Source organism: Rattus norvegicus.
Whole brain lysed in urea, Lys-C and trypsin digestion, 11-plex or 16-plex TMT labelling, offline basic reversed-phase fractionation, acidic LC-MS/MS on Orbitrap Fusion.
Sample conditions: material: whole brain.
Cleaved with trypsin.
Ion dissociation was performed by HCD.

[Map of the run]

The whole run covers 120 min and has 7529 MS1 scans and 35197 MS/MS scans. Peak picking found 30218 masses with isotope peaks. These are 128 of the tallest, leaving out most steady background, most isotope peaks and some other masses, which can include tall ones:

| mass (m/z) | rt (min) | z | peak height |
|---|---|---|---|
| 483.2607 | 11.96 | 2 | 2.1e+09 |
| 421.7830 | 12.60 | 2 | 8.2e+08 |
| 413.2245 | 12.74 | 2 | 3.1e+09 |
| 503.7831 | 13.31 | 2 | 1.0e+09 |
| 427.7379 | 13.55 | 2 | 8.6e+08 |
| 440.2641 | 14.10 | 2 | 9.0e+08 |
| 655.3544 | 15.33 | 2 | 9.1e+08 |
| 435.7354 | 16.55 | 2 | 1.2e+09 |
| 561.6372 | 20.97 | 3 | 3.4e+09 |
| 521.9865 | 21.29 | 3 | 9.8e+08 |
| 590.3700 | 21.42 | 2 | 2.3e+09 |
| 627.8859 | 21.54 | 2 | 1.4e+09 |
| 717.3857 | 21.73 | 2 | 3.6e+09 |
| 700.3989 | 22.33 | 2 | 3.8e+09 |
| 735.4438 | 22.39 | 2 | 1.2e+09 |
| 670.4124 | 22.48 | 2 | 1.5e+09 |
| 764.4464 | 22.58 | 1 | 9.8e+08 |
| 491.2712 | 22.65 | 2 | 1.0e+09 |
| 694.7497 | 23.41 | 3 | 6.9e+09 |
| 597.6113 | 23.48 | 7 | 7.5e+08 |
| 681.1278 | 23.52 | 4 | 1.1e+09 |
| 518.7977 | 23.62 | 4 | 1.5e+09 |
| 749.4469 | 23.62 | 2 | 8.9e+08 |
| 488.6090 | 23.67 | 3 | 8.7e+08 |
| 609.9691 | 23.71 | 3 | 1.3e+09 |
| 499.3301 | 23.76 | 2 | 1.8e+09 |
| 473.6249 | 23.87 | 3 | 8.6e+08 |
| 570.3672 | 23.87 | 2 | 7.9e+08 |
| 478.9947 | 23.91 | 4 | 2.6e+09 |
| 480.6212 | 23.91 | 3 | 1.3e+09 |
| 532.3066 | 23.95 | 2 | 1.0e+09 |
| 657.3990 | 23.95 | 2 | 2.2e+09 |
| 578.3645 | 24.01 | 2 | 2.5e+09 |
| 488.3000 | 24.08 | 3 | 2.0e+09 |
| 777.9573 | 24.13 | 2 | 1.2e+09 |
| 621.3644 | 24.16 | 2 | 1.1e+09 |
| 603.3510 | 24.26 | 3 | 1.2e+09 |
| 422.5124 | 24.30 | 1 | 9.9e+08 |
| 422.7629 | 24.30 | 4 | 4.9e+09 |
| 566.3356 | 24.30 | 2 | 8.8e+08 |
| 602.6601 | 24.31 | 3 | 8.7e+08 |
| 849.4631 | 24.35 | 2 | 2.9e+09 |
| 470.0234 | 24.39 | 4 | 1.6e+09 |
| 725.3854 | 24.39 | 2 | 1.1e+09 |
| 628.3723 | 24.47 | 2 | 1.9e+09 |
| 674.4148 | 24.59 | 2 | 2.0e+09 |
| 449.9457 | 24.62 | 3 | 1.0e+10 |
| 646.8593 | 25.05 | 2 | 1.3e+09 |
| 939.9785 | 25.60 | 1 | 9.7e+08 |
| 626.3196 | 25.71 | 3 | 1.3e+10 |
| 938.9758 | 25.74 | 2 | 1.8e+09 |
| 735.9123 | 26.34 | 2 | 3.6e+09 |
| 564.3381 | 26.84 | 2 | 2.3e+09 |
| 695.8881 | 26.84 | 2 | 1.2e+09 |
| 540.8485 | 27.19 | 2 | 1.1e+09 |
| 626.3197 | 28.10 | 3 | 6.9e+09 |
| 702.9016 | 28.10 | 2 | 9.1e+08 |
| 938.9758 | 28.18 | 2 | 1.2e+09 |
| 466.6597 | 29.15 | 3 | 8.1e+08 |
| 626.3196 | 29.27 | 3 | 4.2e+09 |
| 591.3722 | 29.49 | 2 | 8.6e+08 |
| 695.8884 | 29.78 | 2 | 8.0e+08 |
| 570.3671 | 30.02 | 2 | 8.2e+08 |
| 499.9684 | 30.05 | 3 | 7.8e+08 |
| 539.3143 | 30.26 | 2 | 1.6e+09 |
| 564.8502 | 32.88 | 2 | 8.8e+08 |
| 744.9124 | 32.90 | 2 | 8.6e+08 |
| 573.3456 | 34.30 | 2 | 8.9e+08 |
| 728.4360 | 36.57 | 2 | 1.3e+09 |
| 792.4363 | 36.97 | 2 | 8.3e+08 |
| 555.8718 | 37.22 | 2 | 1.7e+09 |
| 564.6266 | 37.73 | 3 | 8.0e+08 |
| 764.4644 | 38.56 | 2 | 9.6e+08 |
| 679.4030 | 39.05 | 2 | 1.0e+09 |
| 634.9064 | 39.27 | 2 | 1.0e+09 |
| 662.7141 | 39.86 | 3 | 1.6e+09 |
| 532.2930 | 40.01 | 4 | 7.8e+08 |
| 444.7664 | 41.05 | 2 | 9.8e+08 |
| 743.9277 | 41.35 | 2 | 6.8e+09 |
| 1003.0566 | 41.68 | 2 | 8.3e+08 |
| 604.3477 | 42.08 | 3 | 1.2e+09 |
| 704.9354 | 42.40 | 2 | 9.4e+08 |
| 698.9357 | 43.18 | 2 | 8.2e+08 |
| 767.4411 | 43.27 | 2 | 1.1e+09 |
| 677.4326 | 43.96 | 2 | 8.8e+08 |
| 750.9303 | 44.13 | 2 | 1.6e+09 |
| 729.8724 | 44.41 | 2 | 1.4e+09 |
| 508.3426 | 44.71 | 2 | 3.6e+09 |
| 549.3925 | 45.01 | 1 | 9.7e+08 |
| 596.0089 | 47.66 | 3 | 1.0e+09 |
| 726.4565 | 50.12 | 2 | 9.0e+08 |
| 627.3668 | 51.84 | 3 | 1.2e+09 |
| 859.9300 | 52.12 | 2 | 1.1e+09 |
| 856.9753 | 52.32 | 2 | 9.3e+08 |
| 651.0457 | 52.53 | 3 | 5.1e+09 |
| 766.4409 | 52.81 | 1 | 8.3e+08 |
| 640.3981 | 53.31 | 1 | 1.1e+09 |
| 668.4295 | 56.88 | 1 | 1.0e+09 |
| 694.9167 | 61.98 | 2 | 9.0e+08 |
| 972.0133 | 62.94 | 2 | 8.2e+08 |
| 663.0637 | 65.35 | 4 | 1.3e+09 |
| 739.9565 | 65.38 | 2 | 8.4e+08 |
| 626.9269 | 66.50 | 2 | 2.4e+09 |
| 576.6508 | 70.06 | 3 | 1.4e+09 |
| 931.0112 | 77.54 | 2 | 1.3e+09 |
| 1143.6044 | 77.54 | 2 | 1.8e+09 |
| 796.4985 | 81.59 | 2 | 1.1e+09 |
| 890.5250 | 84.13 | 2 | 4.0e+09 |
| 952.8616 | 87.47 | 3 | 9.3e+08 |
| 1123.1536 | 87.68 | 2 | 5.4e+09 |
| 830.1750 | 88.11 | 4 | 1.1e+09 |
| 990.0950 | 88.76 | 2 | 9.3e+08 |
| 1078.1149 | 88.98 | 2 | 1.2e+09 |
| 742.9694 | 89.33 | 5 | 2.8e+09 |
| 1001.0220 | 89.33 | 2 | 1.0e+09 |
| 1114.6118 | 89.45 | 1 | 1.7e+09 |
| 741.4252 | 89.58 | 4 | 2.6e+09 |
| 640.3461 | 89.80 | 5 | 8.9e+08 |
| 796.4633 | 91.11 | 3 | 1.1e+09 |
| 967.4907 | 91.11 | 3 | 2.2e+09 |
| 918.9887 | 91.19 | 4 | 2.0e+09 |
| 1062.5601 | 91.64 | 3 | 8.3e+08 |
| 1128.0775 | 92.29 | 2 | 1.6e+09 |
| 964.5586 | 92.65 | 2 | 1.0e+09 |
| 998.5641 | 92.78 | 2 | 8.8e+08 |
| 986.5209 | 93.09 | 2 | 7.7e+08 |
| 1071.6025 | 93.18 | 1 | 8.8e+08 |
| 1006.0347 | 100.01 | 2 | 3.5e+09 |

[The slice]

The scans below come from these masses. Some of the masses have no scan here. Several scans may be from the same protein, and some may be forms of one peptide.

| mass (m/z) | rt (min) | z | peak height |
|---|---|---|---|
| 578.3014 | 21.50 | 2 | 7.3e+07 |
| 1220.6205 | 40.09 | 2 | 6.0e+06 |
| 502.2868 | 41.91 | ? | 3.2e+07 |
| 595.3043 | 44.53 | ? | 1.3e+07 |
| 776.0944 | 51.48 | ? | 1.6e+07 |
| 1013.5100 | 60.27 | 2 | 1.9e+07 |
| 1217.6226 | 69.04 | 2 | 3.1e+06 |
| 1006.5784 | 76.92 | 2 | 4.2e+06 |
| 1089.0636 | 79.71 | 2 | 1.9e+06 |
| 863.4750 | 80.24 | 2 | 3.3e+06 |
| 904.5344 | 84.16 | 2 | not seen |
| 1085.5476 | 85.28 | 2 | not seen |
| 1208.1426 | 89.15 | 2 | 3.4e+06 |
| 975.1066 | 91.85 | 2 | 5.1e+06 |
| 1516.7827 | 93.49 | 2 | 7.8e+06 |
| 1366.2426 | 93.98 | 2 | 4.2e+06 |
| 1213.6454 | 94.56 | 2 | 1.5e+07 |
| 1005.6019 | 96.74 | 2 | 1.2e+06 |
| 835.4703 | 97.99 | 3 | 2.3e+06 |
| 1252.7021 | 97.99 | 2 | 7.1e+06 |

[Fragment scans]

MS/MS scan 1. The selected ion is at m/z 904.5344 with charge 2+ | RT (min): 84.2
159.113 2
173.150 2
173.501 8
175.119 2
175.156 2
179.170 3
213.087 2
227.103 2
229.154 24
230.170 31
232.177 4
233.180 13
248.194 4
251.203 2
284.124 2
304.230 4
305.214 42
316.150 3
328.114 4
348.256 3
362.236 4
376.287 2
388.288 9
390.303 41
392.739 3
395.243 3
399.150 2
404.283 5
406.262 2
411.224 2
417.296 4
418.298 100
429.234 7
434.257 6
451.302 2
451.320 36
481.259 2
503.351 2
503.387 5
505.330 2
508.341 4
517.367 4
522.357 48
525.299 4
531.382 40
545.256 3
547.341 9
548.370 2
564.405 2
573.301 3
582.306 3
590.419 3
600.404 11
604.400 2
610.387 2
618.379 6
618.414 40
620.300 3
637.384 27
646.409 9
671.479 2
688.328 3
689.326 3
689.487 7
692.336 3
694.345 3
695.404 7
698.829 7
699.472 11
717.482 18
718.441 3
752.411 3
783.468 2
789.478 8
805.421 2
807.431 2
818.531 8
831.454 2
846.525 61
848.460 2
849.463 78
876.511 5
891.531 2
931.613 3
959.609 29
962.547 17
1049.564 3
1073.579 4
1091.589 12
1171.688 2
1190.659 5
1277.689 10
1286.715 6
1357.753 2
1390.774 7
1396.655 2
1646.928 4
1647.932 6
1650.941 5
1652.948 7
ID: [TMTpro]-IISVELPDDAK[TMTpro], very high, 99%
Source protein: Reelin (Reln, P58751)
Labelled peaks: 451.32 y1, 522.36 y2, 637.38 y3, 752.41 y4, 849.46 y5, 962.55 y6, 1091.59 y7, 1190.66 y8, 1277.69 y9, 1390.77 y10, 418.30 b1, 531.38 b2, 618.41 b3, 717.48 b4, 846.53 b5, 959.61 b6, 1171.69 b8, 1286.72 b9, 1357.75 b10, 505.33 y2-NH3, 831.45 y5-H2O, 1073.58 y7-H2O, 600.40 b3-H2O, 699.47 b4-H2O, 390.30 a1, 503.39 a2, 590.42 a3, 689.49 a4, 818.53 a5, 931.61 a6, 213.09 int. PD, 316.15 int. SVE, 328.11 int. PDD, 399.15 int. PDDA, 429.23 int. ISVE, 305.21 cleaved tag

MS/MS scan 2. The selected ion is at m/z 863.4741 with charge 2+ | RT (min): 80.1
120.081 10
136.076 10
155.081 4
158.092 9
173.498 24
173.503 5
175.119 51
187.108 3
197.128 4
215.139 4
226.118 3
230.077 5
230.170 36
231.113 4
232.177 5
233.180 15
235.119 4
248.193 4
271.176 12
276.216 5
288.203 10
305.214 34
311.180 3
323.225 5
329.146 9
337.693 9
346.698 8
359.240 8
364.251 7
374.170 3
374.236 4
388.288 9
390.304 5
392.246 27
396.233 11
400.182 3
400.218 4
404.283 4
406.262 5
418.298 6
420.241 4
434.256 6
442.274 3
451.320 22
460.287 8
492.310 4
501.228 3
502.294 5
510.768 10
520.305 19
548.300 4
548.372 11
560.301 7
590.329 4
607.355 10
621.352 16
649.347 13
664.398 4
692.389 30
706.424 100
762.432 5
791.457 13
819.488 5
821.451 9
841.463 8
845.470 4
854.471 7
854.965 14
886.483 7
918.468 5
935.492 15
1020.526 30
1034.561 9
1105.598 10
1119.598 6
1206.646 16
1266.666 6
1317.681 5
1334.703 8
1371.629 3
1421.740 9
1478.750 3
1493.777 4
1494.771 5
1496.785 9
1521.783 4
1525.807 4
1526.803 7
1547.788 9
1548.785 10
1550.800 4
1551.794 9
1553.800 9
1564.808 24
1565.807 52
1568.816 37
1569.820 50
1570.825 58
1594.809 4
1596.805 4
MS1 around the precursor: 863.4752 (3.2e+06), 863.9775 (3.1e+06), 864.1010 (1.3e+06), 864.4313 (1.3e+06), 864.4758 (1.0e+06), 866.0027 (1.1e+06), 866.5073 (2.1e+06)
ID: [TMTpro]-SQTAVNDVFTALR, very high, 99%
Source protein: Sec1 family domain containing 2 (Scfd2, Q5U2R9)
Labelled peaks: 175.12 y1, 288.20 y2, 359.24 y3, 460.29 y4, 607.36 y5, 706.42 y6, 821.45 y7, 935.49 y8, 1034.56 y9, 1105.60 y10, 1206.65 y11, 1334.70 y12, 392.25 b1, 520.31 b2, 621.35 b3, 692.39 b4, 791.46 b5, 1020.53 b7, 1119.60 b8, 1266.67 b9, 158.09 y1-NH3, 271.18 y2-NH3, 442.27 y4-H2O, 590.33 y5-NH3, 918.47 y8-NH3, 1317.68 y12-NH3, 502.29 b2-H2O, 364.25 a1, 492.31 a2, 664.40 a4, 854.47 precursor-H2O^2, 854.97 precursor-NH3^2, 230.08 int. ND, 329.15 int. VND, 400.18 int. AVND, 400.22 int. QTAV, 120.08 immonium F, 305.21 cleaved tag

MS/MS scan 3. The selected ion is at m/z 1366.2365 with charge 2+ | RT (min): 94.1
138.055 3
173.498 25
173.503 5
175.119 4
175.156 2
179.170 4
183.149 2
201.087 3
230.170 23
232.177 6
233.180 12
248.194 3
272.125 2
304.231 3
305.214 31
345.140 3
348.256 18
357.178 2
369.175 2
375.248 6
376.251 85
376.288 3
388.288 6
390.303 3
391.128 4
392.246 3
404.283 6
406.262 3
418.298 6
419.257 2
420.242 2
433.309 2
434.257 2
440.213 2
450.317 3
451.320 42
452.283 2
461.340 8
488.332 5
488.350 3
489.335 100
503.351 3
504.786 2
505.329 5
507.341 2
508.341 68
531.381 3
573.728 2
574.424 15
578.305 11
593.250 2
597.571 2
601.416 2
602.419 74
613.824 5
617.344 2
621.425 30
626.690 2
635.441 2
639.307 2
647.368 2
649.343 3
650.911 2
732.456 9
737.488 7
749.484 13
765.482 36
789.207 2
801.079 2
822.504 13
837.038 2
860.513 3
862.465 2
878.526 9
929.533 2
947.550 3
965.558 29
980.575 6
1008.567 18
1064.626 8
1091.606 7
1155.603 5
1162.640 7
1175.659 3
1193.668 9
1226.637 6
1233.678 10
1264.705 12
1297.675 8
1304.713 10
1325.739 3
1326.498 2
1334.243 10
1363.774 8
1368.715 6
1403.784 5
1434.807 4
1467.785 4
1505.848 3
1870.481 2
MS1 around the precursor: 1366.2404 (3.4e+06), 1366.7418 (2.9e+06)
ID: [TMTpro]-ALIYGGEM[Oxidation]AAAVAEVSEQLGK[TMTpro], high, 90%
Source protein: Long-chain fatty acid transport protein 1 (Slc27a1, P97849)
Labelled peaks: 451.32 y1, 508.34 y2, 621.43 y3, 749.48 y4, 878.53 y5, 965.56 y6, 1064.63 y7, 1193.67 y8, 1264.71 y9, 1363.77 y10, 1434.81 y11, 1505.85 y12, 862.47 y14^2, 376.25 b1, 489.34 b2, 602.42 b3, 765.48 b4, 822.50 b5, 1008.57 b7, 1155.60 b8, 1226.64 b9, 1297.68 b10, 1368.72 b11, 1467.79 b12, 433.31 y1-H2O, 732.46 y4-NH3, 860.51 y5-H2O, 947.55 y6-H2O, 1175.66 y8-H2O, 1091.61 b8-CH4SO, 1162.64 b9-CH4SO, 1233.68 b10-CH4SO, 1304.71 b11-CH4SO, 1403.78 b12-CH4SO, 348.26 a1, 461.34 a2, 574.42 a3, 737.49 a4, 980.58 a7, 1334.24 precursor-CH4SO^2, 201.09 int. AE, 345.14 int. SEQ, 391.13 int. GGEM[Oxidation], 305.21 cleaved tag

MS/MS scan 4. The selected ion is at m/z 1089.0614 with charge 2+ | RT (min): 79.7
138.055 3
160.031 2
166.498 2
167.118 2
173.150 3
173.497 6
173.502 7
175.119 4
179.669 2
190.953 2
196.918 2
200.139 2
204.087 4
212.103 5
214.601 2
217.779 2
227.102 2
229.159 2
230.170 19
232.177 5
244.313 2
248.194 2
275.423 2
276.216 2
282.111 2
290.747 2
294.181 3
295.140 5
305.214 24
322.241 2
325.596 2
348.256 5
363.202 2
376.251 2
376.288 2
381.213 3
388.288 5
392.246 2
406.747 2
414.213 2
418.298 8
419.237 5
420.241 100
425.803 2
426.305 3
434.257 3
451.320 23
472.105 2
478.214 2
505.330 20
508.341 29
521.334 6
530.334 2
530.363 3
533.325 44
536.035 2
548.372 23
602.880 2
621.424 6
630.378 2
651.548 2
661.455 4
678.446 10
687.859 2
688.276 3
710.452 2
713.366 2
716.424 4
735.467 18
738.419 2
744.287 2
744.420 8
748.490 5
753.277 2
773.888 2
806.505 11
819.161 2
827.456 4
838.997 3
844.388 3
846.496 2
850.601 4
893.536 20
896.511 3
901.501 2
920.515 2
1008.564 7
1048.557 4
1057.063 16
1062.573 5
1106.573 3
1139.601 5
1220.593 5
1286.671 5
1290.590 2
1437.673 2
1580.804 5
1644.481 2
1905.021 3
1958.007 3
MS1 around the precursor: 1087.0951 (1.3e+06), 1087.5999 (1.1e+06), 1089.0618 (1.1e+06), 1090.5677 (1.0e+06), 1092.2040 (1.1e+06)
ID: [TMTpro]-DIPNM[Oxidation]FMDSAGGLGK[TMTpro], very high, 99%
Source protein: Erlin-2 (Erlin2, B5DEH2)
Labelled peaks: 451.32 y1, 508.34 y2, 621.42 y3, 678.45 y4, 735.47 y5, 806.51 y6, 893.54 y7, 1008.56 y8, 1139.60 y9, 1286.67 y10, 420.24 b1, 533.33 b2, 630.38 b3, 744.42 b4, 1580.80 y13-CH4SO, 827.46 b5-CH4SO, 1220.59 b8-CH4SO, 392.25 a1, 505.33 a2, 716.42 a4, 1057.06 precursor-CH4SO^2, 212.10 int. PN, 305.21 cleaved tag

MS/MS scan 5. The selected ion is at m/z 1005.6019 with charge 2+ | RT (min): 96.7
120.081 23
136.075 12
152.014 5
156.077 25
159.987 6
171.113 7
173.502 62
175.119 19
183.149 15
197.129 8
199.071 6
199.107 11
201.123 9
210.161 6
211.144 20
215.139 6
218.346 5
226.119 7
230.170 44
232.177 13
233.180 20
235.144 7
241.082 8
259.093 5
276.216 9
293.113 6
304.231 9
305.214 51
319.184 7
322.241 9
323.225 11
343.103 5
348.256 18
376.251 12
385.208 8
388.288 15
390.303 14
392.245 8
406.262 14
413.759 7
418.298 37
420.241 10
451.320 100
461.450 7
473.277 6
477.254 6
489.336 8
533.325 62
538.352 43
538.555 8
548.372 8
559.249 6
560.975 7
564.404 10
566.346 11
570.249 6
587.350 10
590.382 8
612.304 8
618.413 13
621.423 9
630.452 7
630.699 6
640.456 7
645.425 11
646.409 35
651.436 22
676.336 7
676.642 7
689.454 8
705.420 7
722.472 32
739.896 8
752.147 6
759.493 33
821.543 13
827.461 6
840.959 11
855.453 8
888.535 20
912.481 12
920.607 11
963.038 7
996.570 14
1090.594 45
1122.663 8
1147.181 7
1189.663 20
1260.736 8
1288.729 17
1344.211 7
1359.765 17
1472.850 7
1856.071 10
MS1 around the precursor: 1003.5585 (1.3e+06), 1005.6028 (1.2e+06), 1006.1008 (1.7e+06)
ID: [TMTpro]-LDLIESDVVALSK[TMTpro], very high, 99%
Source protein: EF-hand calcium binding domain 14 (Efcab14, A0A8I5ZLM3)
Labelled peaks: 451.32 y1, 538.35 y2, 651.44 y3, 722.47 y4, 821.54 y5, 920.61 y6, 1122.66 y8, 418.30 b1, 533.33 b2, 646.41 b3, 759.49 b4, 888.54 b5, 1090.59 b7, 1189.66 b8, 1288.73 b9, 1359.77 b10, 1472.85 b11, 390.30 a1, 618.41 a3, 1260.74 a9, 385.21 int. DVVA, 305.21 cleaved tag

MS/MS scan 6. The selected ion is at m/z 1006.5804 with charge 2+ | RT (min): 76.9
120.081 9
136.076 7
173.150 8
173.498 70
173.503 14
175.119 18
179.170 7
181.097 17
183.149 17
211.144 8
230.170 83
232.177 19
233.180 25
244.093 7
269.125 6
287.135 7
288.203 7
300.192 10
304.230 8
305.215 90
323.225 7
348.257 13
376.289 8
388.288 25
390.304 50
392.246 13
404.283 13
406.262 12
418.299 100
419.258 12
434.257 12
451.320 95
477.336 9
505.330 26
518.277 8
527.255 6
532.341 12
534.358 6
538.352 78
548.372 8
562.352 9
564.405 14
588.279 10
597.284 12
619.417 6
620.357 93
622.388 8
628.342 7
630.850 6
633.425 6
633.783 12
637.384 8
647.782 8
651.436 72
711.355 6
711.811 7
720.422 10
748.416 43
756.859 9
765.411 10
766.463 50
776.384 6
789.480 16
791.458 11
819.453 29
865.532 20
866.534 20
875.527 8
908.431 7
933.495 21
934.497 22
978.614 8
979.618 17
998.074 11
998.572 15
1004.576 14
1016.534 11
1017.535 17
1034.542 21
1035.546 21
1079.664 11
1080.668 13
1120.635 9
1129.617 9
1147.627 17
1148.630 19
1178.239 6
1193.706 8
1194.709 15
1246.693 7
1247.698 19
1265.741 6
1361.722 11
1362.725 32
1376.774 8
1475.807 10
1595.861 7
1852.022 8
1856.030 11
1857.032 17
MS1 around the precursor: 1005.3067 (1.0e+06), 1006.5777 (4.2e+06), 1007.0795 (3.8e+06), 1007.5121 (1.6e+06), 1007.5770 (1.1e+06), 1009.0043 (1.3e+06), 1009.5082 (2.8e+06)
ID: [TMTpro]-LSDQANTLVDLSK[TMTpro], very high, 99%
Source protein: Small conductance calcium-activated potassium channel protein 3 (Kcnn3, P70605)
Labelled peaks: 451.32 y1, 538.35 y2, 651.44 y3, 766.46 y4, 865.53 y5, 978.61 y6, 1079.66 y7, 1193.71 y8, 418.30 b1, 505.33 b2, 620.36 b3, 748.42 b4, 819.45 b5, 933.50 b6, 1034.54 b7, 1147.63 b8, 1246.69 b9, 1361.72 b10, 633.43 y3-H2O, 1016.53 b7-H2O, 1129.62 b8-H2O, 390.30 a1, 477.34 a2, 720.42 a4, 791.46 a5, 998.07 precursor-NH3^2, 244.09 int. DQ, 269.13 int. ANT-H2O, 287.14 int. ANT, 305.22 cleaved tag, 866.53 y5 13C, 934.50 b6 13C, 998.57 precursor-NH3^2 13C, 1035.55 b7 13C, 1080.67 y7 13C, 1148.63 b8 13C

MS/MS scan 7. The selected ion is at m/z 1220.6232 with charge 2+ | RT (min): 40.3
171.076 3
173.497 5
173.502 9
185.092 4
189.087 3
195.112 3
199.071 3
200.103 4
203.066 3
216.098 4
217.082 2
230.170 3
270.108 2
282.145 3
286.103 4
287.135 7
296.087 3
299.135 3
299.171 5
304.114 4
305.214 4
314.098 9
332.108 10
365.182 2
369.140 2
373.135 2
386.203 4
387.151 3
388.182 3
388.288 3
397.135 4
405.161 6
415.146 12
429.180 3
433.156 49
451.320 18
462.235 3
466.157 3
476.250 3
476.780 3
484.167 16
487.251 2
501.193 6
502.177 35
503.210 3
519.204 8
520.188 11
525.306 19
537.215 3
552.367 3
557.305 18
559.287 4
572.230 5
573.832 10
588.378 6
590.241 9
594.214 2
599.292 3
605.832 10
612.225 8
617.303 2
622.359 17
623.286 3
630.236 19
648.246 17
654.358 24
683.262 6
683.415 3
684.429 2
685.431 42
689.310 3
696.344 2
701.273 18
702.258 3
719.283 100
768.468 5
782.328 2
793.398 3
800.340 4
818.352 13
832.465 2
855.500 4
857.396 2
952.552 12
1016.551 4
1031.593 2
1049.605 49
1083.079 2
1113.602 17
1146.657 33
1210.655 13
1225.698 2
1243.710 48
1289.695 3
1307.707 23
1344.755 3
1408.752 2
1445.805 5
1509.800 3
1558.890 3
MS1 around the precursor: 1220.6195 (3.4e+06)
ID: [Acetyl]-SSDTSQAVITTPPPPSM[Oxidation]PHK[TMTpro], very high, 99%
Source protein: Gamma-adducin (Add3, Q62847)
Labelled peaks: 451.32 y1, 588.38 y2, 685.43 y3, 832.47 y4, 1016.55 y6, 1113.60 y7, 1210.66 y8, 1307.71 y9, 1408.75 y10, 1509.80 y11, 217.08 b2, 332.11 b3, 433.16 b4, 520.19 b5, 648.25 b6, 719.28 b7, 818.35 b8, 768.47 y4-CH4SO, 855.50 y5-CH4SO, 952.55 y6-CH4SO, 1049.61 y7-CH4SO, 1146.66 y8-CH4SO, 1243.71 y9-CH4SO, 1289.70 y9-H2O, 1344.76 y10-CH4SO, 1445.81 y11-CH4SO, 1558.89 y12-CH4SO, 199.07 b2-H2O, 314.10 b3-H2O, 415.15 b4-H2O, 502.18 b5-H2O, 630.24 b6-H2O, 701.27 b7-H2O, 702.26 b7-NH3, 800.34 b8-H2O, 189.09 a2, 304.11 a3, 405.16 a4, 185.09 int. PS, 195.11 int. PP, 200.10 int. QA, 203.07 int. SD, 216.10 int. SQ, 282.15 int. PPS, 287.14 int. SQA, 299.17 int. QAV, 386.20 int. SQAV, 388.18 int. TSQA, 429.18 int. PPSM[Oxidation], 476.25 int. PPPPS, 623.29 int. PPPPSM[Oxidation], 305.21 cleaved tag

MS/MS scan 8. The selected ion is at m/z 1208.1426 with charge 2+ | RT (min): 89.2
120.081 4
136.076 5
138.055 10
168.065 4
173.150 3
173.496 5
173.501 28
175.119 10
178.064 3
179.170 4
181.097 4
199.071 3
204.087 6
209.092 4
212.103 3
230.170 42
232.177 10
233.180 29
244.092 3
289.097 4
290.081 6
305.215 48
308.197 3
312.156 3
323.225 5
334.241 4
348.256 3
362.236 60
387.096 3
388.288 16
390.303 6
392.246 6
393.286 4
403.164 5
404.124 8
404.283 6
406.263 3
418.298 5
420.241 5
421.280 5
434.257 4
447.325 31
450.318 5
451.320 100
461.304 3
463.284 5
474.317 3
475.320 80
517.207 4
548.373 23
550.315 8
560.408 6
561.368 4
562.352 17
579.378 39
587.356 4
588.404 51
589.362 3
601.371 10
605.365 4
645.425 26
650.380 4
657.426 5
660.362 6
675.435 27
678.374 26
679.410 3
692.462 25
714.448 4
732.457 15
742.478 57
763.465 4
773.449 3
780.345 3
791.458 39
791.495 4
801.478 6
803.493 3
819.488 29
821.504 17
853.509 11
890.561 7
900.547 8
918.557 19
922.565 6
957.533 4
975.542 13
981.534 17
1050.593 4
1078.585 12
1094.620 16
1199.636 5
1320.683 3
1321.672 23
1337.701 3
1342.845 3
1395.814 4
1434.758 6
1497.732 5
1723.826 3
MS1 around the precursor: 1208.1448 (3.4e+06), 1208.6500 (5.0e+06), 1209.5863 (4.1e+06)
ID: [TMTpro]-GIISGSVC[Carbamidomethyl]QDLC[Carbamidomethyl]ELQK[TMTpro], very high, 99%
Source protein: Divergent protein kinase domain 1B (Dipk1b, Q5FVL3)
Labelled peaks: 451.32 y1, 579.38 y2, 692.46 y3, 821.50 y4, 981.53 y5, 1094.62 y6, 1337.70 y8, 1497.73 y9, 362.24 b1, 475.32 b2, 588.40 b3, 675.44 b4, 732.46 b5, 819.49 b6, 918.56 b7, 1078.59 b8, 1321.67 b10, 1434.76 b11, 1723.83 b13, 561.37 y2-H2O, 562.35 y2-NH3, 803.49 y4-H2O, 1320.68 y8-NH3, 657.43 b4-H2O, 714.45 b5-H2O, 801.48 b6-H2O, 900.55 b7-H2O, 334.24 a1, 447.33 a2, 560.41 a3, 791.50 a6, 890.56 a7, 1050.59 a8, 1199.64 precursor-NH3^2, 244.09 int. QD, 289.10 int. C[Carbamidomethyl]Q, 290.08 int. C[Carbamidomethyl]E, 403.16 int. LC[Carbamidomethyl]E, 404.12 int. C[Carbamidomethyl]QD, 517.21 int. C[Carbamidomethyl]QDL, 305.22 cleaved tag

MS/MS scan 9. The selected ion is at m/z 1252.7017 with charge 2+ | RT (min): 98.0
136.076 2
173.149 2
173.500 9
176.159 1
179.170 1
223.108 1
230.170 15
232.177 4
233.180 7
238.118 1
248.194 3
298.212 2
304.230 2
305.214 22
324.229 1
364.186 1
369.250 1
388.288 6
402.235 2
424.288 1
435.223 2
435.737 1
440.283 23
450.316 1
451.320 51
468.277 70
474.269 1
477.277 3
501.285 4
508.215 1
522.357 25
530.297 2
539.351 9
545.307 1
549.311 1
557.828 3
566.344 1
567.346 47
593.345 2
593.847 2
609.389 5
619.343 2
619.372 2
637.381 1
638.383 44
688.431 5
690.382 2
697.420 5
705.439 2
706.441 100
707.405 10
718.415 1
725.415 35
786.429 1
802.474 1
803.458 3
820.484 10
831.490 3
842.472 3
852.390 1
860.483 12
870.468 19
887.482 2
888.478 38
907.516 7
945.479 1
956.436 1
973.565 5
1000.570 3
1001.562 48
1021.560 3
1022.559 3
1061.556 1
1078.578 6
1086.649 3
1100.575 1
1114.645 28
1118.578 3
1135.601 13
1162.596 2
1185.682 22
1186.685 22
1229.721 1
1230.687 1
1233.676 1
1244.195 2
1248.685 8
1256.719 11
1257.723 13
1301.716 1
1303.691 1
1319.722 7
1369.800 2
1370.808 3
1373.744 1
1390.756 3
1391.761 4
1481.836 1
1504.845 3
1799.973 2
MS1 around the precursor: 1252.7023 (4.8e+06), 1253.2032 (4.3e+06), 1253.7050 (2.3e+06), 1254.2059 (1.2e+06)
ID: [TMTpro]-YVASYLLAALGGNSNPSAK[TMTpro], very high, 99%
Source protein: Large ribosomal subunit protein P2 (Rplp2, P02401)
Labelled peaks: 451.32 y1, 522.36 y2, 609.39 y3, 706.44 y4, 820.48 y5, 907.52 y6, 1021.56 y7, 1078.58 y8, 1135.60 y9, 1248.69 y10, 1319.72 y11, 1390.76 y12, 468.28 b1, 567.35 b2, 638.38 b3, 725.42 b4, 888.48 b5, 1001.56 b6, 1114.65 b7, 1185.68 b8, 1256.72 b9, 1369.80 b10, 688.43 y4-H2O, 802.47 y5-H2O, 803.46 y5-NH3, 1061.56 y8-NH3, 1118.58 y9-NH3, 1301.72 y11-H2O, 1373.74 y12-NH3, 707.41 b4-H2O, 870.47 b5-H2O, 440.28 a1, 539.35 a2, 697.42 a4, 860.48 a5, 973.57 a6, 1086.65 a7, 1244.20 precursor-NH3^2, 298.21 int. LLA, 364.19 int. SYL, 369.25 int. LLAA, 435.22 int. ASYL, 136.08 immonium Y, 305.21 cleaved tag, 1022.56 y7 13C, 1186.69 b8 13C, 1257.72 b9 13C, 1370.81 b10 13C, 1391.76 y12 13C

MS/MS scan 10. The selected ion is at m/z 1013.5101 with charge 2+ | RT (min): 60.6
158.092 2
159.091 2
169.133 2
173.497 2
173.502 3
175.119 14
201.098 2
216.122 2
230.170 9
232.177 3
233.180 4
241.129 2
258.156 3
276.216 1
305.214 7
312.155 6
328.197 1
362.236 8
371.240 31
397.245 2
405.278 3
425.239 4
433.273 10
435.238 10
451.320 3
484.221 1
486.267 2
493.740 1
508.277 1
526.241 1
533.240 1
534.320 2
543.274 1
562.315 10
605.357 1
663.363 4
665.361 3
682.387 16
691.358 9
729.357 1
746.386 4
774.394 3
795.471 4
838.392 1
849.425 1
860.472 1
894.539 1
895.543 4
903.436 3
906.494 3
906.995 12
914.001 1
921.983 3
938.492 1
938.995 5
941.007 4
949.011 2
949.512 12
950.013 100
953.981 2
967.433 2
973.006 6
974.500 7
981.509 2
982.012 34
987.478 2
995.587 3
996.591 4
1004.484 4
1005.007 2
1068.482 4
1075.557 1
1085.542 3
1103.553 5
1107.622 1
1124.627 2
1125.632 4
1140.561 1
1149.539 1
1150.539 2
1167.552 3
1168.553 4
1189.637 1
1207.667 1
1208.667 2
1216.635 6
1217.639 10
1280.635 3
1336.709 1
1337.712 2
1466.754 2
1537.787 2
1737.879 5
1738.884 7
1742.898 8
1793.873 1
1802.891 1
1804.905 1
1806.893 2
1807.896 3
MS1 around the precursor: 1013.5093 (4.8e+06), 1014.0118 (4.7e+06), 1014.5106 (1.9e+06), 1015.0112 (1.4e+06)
ID: [TMTpro]-GAEEM[Oxidation]ETVIPVDIM[Oxidation]R, very high, 99%
Source protein: Parkinson disease protein 7 homolog (Park7, O88767)
Labelled peaks: 175.12 y1, 435.24 y3, 746.39 y6, 362.24 b1, 433.27 b2, 562.32 b3, 691.36 b4, 838.39 b5, 967.43 b6, 1068.48 b7, 1167.55 b8, 1280.64 b9, 158.09 y1-NH3, 258.16 y2-CH4SO, 371.24 y3-CH4SO, 486.27 y4-CH4SO, 533.24 y4-NH3, 682.39 y6-CH4SO, 729.36 y6-NH3, 795.47 y7-CH4SO, 894.54 y8-CH4SO, 995.59 y9-CH4SO, 1124.63 y10-CH4SO, 774.39 b5-CH4SO, 903.44 b6-CH4SO, 1004.48 b7-CH4SO, 1103.55 b8-CH4SO, 1149.54 b8-H2O, 1216.64 b9-CH4SO, 405.28 a2, 534.32 a3, 663.36 a4, 981.51 precursor-CH4SO^2, 305.21 cleaved tag, 1168.55 b8 13C

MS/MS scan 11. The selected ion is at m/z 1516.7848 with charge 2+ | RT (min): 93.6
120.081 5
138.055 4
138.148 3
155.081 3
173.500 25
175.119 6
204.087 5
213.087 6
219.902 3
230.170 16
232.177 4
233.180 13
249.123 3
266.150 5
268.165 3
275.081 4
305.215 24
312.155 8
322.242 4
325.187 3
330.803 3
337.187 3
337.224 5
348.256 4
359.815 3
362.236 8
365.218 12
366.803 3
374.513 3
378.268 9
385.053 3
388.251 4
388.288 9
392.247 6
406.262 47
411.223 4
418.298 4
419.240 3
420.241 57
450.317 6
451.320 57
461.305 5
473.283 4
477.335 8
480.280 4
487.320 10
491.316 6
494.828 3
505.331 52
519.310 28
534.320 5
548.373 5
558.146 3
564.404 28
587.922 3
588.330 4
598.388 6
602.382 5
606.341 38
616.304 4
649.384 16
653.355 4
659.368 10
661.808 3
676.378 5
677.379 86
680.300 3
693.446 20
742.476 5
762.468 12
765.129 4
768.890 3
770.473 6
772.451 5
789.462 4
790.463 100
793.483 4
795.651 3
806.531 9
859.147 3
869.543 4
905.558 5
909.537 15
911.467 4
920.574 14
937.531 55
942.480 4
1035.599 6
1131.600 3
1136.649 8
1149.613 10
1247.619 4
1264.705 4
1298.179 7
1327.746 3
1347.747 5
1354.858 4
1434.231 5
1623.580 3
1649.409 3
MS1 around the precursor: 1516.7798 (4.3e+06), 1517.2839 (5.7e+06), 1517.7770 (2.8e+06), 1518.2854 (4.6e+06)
ID: [TMTpro]-DVSALFPDVVNC[Carbamidomethyl]M[Oxidation]QTDNLELK[TMTpro], very high, 99%
Source protein: AP-1 complex subunit beta-1 (Ap1b1, P52303)
Labelled peaks: 451.32 y1, 564.40 y2, 693.45 y3, 806.53 y4, 920.57 y5, 1035.60 y6, 1136.65 y7, 1264.71 y8, 942.48 y13^2, 420.24 b1, 519.31 b2, 606.34 b3, 677.38 b4, 790.46 b5, 937.53 b6, 1149.61 b8, 1347.75 b10, 588.33 b3-H2O, 659.37 b4-H2O, 772.45 b5-H2O, 1131.60 b8-H2O, 392.25 a1, 491.32 a2, 649.38 a4, 762.47 a5, 909.54 a6, 213.09 int. PD, 275.08 int. NC[Carbamidomethyl], 312.16 int. PDV, 411.22 int. PDVV, 120.08 immonium F, 305.22 cleaved tag

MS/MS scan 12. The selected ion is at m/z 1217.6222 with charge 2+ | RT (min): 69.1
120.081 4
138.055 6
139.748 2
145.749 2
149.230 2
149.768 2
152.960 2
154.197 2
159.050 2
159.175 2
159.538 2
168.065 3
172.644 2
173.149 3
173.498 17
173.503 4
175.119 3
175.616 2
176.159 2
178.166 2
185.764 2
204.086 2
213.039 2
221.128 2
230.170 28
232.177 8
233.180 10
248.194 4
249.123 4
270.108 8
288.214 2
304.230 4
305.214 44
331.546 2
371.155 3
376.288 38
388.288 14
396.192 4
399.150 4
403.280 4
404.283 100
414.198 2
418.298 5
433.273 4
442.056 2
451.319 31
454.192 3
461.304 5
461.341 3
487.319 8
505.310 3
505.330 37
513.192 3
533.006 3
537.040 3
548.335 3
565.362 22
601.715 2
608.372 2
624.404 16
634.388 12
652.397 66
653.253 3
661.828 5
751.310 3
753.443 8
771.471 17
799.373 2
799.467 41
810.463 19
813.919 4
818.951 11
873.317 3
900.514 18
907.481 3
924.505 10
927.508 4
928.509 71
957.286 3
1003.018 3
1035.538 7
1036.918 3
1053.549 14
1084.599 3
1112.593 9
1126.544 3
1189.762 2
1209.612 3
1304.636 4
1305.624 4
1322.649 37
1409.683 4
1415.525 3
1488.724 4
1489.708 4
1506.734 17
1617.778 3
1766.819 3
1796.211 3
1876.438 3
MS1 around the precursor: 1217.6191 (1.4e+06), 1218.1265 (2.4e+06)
ID: [TMTpro]-VTFFEPSPGDENGTSNK[TMTpro], very high, 98%
Source protein: Double-stranded RNA-binding protein Staufen homolog 1 (Stau1, Q66HP4)
Labelled peaks: 451.32 y1, 565.36 y2, 753.44 y4, 810.46 y5, 924.51 y6, 1053.55 y7, 1322.65 y10, 661.83 y10^2, 1409.68 y11, 1506.73 y12, 404.28 b1, 505.33 b2, 652.40 b3, 799.47 b4, 928.51 b5, 1112.59 b7, 548.34 y2-NH3, 907.48 y6-NH3, 1035.54 y7-H2O, 1304.64 y10-H2O, 1305.62 y10-NH3, 1488.72 y12-H2O, 1489.71 y12-NH3, 1617.78 y13-H2O, 487.32 b2-H2O, 634.39 b3-H2O, 376.29 a1, 624.40 a3, 771.47 a4, 900.51 a5, 1084.60 a7, 221.13 int. TF-CO, 249.12 int. TF, 270.11 int. PGD, 396.19 int. TFF, 399.15 int. PGDE, 454.19 int. PSPGD, 513.19 int. PGDEN, 120.08 immonium F, 305.21 cleaved tag

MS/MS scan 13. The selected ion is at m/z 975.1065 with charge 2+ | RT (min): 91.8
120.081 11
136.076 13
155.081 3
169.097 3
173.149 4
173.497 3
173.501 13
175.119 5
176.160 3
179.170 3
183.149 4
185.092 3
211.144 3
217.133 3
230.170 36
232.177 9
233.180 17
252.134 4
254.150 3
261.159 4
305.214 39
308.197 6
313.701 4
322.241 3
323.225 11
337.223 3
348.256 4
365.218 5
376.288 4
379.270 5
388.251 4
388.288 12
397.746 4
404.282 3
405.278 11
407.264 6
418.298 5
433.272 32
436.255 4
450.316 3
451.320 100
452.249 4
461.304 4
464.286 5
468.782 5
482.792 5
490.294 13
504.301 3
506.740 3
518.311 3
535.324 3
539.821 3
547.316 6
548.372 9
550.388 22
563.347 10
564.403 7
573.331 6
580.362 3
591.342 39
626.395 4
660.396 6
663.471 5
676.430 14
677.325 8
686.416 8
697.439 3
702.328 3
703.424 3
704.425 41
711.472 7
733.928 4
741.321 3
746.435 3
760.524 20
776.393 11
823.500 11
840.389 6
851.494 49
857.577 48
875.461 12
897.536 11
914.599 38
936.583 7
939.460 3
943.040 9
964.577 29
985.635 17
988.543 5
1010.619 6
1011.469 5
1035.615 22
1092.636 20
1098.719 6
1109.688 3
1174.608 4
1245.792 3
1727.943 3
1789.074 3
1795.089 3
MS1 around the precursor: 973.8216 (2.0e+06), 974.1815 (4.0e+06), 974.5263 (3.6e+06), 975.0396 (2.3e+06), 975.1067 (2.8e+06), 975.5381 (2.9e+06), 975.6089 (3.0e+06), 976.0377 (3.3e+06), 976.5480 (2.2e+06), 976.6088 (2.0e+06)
ID: [TMTpro]-QGTIFLAGPPLVK[TMTpro], very high, 99%
Source protein: Methylcrotonoyl-CoA carboxylase beta chain, mitochondrial (Mccc2, Q5XIT9)
Labelled peaks: 451.32 y1, 550.39 y2, 663.47 y3, 760.52 y4, 857.58 y5, 914.60 y6, 985.64 y7, 1098.72 y8, 1245.79 y9, 433.27 b1, 490.29 b2, 591.34 b3, 704.43 b4, 851.49 b5, 964.58 b6, 1035.62 b7, 1092.64 b8, 573.33 b3-H2O, 686.42 b4-H2O, 405.28 a1, 563.35 a3, 676.43 a4, 823.50 a5, 936.58 a6, 155.08 int. GP, 183.15 int. PL-CO, 211.14 int. PL, 252.13 int. GPP, 261.16 int. IF, 308.20 int. PPL, 365.22 int. GPPL, 407.26 int. PPLV, 120.08 immonium F, 305.21 cleaved tag

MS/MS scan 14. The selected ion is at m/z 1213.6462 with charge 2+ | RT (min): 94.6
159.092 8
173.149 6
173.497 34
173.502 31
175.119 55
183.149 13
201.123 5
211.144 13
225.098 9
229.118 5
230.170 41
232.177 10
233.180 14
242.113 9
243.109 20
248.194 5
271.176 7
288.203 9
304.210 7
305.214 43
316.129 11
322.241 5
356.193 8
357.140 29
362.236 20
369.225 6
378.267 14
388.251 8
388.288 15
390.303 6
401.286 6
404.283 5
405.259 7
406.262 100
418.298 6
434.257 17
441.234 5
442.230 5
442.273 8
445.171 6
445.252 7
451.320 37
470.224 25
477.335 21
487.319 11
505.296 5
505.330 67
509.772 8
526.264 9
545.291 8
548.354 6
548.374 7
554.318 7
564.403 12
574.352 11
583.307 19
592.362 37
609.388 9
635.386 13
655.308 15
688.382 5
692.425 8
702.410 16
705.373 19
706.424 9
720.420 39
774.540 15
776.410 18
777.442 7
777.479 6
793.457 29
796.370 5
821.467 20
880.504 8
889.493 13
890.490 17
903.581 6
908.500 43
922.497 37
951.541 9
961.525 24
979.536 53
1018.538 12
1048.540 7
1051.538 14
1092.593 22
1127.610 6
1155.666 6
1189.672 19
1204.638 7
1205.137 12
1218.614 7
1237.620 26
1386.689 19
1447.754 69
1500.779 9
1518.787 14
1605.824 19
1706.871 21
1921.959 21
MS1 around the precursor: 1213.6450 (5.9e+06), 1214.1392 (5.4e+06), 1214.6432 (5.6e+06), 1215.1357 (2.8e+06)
ID: [TMTpro]-TVSQTSAPIWEESASFLIR, very high, 99%
Source protein: Extended synaptotagmin-1 (Esyt1, Q9Z1X1)
Labelled peaks: 175.12 y1, 288.20 y2, 401.29 y3, 548.35 y4, 635.39 y5, 706.42 y6, 793.46 y7, 922.50 y8, 1051.54 y9, 1237.62 y10, 1447.75 y12, 1518.79 y13, 1605.82 y14, 1706.87 y15, 1921.96 y17, 406.26 b1, 505.33 b2, 592.36 b3, 720.42 b4, 821.47 b5, 908.50 b6, 979.54 b7, 1189.67 b9, 271.18 y2-NH3, 1500.78 y13-H2O, 487.32 b2-H2O, 574.35 b3-H2O, 702.41 b4-H2O, 890.49 b6-H2O, 961.53 b7-H2O, 378.27 a1, 477.34 a2, 692.43 a4, 880.50 a6, 951.54 a7, 1204.64 precursor-H2O^2, 1205.14 precursor-NH3^2, 183.15 int. PI-CO, 211.14 int. PI, 316.13 int. WE, 445.17 int. WEE, 526.26 int. PIWE, 655.31 int. PIWEE, 159.09 immonium W, 305.21 cleaved tag

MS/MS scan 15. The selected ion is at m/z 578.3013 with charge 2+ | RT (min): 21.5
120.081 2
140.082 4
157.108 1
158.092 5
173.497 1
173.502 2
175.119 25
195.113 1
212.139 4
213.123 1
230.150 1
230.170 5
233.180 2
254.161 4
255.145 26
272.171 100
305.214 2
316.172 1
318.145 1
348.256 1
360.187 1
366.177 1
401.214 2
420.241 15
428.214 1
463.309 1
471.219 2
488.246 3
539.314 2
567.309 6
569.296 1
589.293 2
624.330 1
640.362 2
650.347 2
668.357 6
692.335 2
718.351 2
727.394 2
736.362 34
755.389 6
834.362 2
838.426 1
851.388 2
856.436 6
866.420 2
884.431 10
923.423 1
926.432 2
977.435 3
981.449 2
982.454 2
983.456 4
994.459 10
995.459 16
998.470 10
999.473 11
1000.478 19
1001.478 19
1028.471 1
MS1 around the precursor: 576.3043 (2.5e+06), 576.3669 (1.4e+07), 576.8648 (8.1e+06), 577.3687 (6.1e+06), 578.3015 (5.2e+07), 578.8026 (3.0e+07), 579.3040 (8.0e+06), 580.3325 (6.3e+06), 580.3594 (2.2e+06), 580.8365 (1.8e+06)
ID: [TMTpro]-DFTSEPR, very high, 99%
Source protein: Eukaryotic translation initiation factor 2 subunit 3, X-linked (Eif2s3, P81795) (or a close relative)
Labelled peaks: 175.12 y1, 272.17 y2, 401.21 y3, 488.25 y4, 589.29 y5, 736.36 y6, 420.24 b1, 567.31 b2, 668.36 b3, 755.39 b4, 884.43 b5, 157.11 y1-H2O, 158.09 y1-NH3, 254.16 y2-H2O, 255.15 y2-NH3, 471.22 y4-NH3, 718.35 y6-H2O, 650.35 b3-H2O, 866.42 b5-H2O, 539.31 a2, 640.36 a3, 727.39 a4, 856.44 a5, 569.30 precursor-H2O^2, 120.08 immonium F, 305.21 cleaved tag

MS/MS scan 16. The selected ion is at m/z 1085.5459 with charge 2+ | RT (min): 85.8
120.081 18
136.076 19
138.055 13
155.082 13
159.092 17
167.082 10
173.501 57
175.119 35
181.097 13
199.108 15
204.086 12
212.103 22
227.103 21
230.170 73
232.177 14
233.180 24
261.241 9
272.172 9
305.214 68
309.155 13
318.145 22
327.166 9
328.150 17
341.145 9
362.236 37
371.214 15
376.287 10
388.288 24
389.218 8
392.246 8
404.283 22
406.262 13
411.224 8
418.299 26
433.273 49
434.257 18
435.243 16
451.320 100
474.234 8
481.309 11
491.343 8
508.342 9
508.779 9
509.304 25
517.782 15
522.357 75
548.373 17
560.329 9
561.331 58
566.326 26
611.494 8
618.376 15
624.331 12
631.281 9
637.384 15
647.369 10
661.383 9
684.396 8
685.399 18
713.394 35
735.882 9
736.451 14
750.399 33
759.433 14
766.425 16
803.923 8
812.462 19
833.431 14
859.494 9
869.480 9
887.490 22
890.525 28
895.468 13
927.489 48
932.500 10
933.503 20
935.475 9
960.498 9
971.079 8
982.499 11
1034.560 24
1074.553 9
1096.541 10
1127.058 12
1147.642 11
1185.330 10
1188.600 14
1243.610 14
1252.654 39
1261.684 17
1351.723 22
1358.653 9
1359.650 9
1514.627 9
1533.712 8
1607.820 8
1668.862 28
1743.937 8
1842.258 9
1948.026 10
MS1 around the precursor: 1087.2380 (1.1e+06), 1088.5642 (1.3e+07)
ID: [TMTpro]-GFGFVDFNSEEDAK[TMTpro], very high, 99%
Source protein: Nucleolin (Ncl, P13383)
Labelled peaks: 451.32 y1, 522.36 y2, 637.38 y3, 766.43 y4, 895.47 y5, 982.50 y6, 1096.54 y7, 1243.61 y8, 362.24 b1, 509.30 b2, 566.33 b3, 713.39 b4, 812.46 b5, 927.49 b6, 1074.55 b7, 1188.60 b8, 1533.71 b11, 481.31 a2, 685.40 a4, 120.08 immonium F, 305.21 cleaved tag
Further peaks fit a co-eluting peptide: [TMTpro]-QQPTQFINPETPGYVGFANLPNQVHR (3+), giving 175.12 y1, 561.33 b2, 750.40 y6, 759.43 b4, 887.49 b5, 1034.56 b6, 1147.64 b7, 1252.65 y11, 1261.68 b8, 1351.72 y12, 1668.86 y15

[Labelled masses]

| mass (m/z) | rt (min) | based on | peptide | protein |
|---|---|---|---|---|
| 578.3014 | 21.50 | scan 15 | [TMTpro]-DFTSEPR | Eif2s3 (or a close relative) |
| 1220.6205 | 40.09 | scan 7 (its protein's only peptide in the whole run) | [Acetyl]-SSDTSQAVITTPPPPSM[Oxidation]PHK[TMTpro] | Add3 (rests on one peptide) |
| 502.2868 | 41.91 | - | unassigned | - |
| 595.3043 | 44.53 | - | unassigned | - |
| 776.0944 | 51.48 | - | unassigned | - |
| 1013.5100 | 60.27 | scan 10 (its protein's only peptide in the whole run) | [TMTpro]-GAEEM[Oxidation]ETVIPVDIM[Oxidation]R | Park7 (rests on one peptide) |
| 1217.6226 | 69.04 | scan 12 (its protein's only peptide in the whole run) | [TMTpro]-VTFFEPSPGDENGTSNK[TMTpro] | Stau1 (rests on one peptide) |
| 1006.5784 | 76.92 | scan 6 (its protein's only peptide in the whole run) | [TMTpro]-LSDQANTLVDLSK[TMTpro] | Kcnn3 (rests on one peptide) |
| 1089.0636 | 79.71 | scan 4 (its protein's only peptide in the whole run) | [TMTpro]-DIPNM[Oxidation]FMDSAGGLGK[TMTpro] | Erlin2 (rests on one peptide) |
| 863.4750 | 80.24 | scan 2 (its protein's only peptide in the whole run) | [TMTpro]-SQTAVNDVFTALR | Scfd2 (rests on one peptide) |
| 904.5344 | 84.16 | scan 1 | [TMTpro]-IISVELPDDAK[TMTpro] | Reln |
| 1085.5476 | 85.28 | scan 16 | [TMTpro]-GFGFVDFNSEEDAK[TMTpro] | Ncl |
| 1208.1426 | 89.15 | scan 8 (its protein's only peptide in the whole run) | [TMTpro]-GIISGSVC[Carbamidomethyl]QDLC[Carbamidomethyl]ELQK[TMTpro] | Dipk1b (rests on one peptide) |
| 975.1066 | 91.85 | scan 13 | [TMTpro]-QGTIFLAGPPLVK[TMTpro] | Mccc2 |
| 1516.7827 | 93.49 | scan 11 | [TMTpro]-DVSALFPDVVNC[Carbamidomethyl]M[Oxidation]QTDNLELK[TMTpro] | Ap1b1 |
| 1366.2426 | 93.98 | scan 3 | [TMTpro]-ALIYGGEM[Oxidation]AAAVAEVSEQLGK[TMTpro] | Slc27a1 |
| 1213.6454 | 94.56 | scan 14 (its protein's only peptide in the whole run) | [TMTpro]-TVSQTSAPIWEESASFLIR | Esyt1 (rests on one peptide) |
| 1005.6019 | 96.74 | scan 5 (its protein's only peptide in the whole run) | [TMTpro]-LDLIESDVVALSK[TMTpro] | Efcab14 (rests on one peptide) |
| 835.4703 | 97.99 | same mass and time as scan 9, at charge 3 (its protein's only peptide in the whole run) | [TMTpro]-YVASYLLAALGGNSNPSAK[TMTpro] | Rplp2 (rests on one peptide) |
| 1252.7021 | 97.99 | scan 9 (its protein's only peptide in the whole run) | [TMTpro]-YVASYLLAALGGNSNPSAK[TMTpro] | Rplp2 (rests on one peptide) |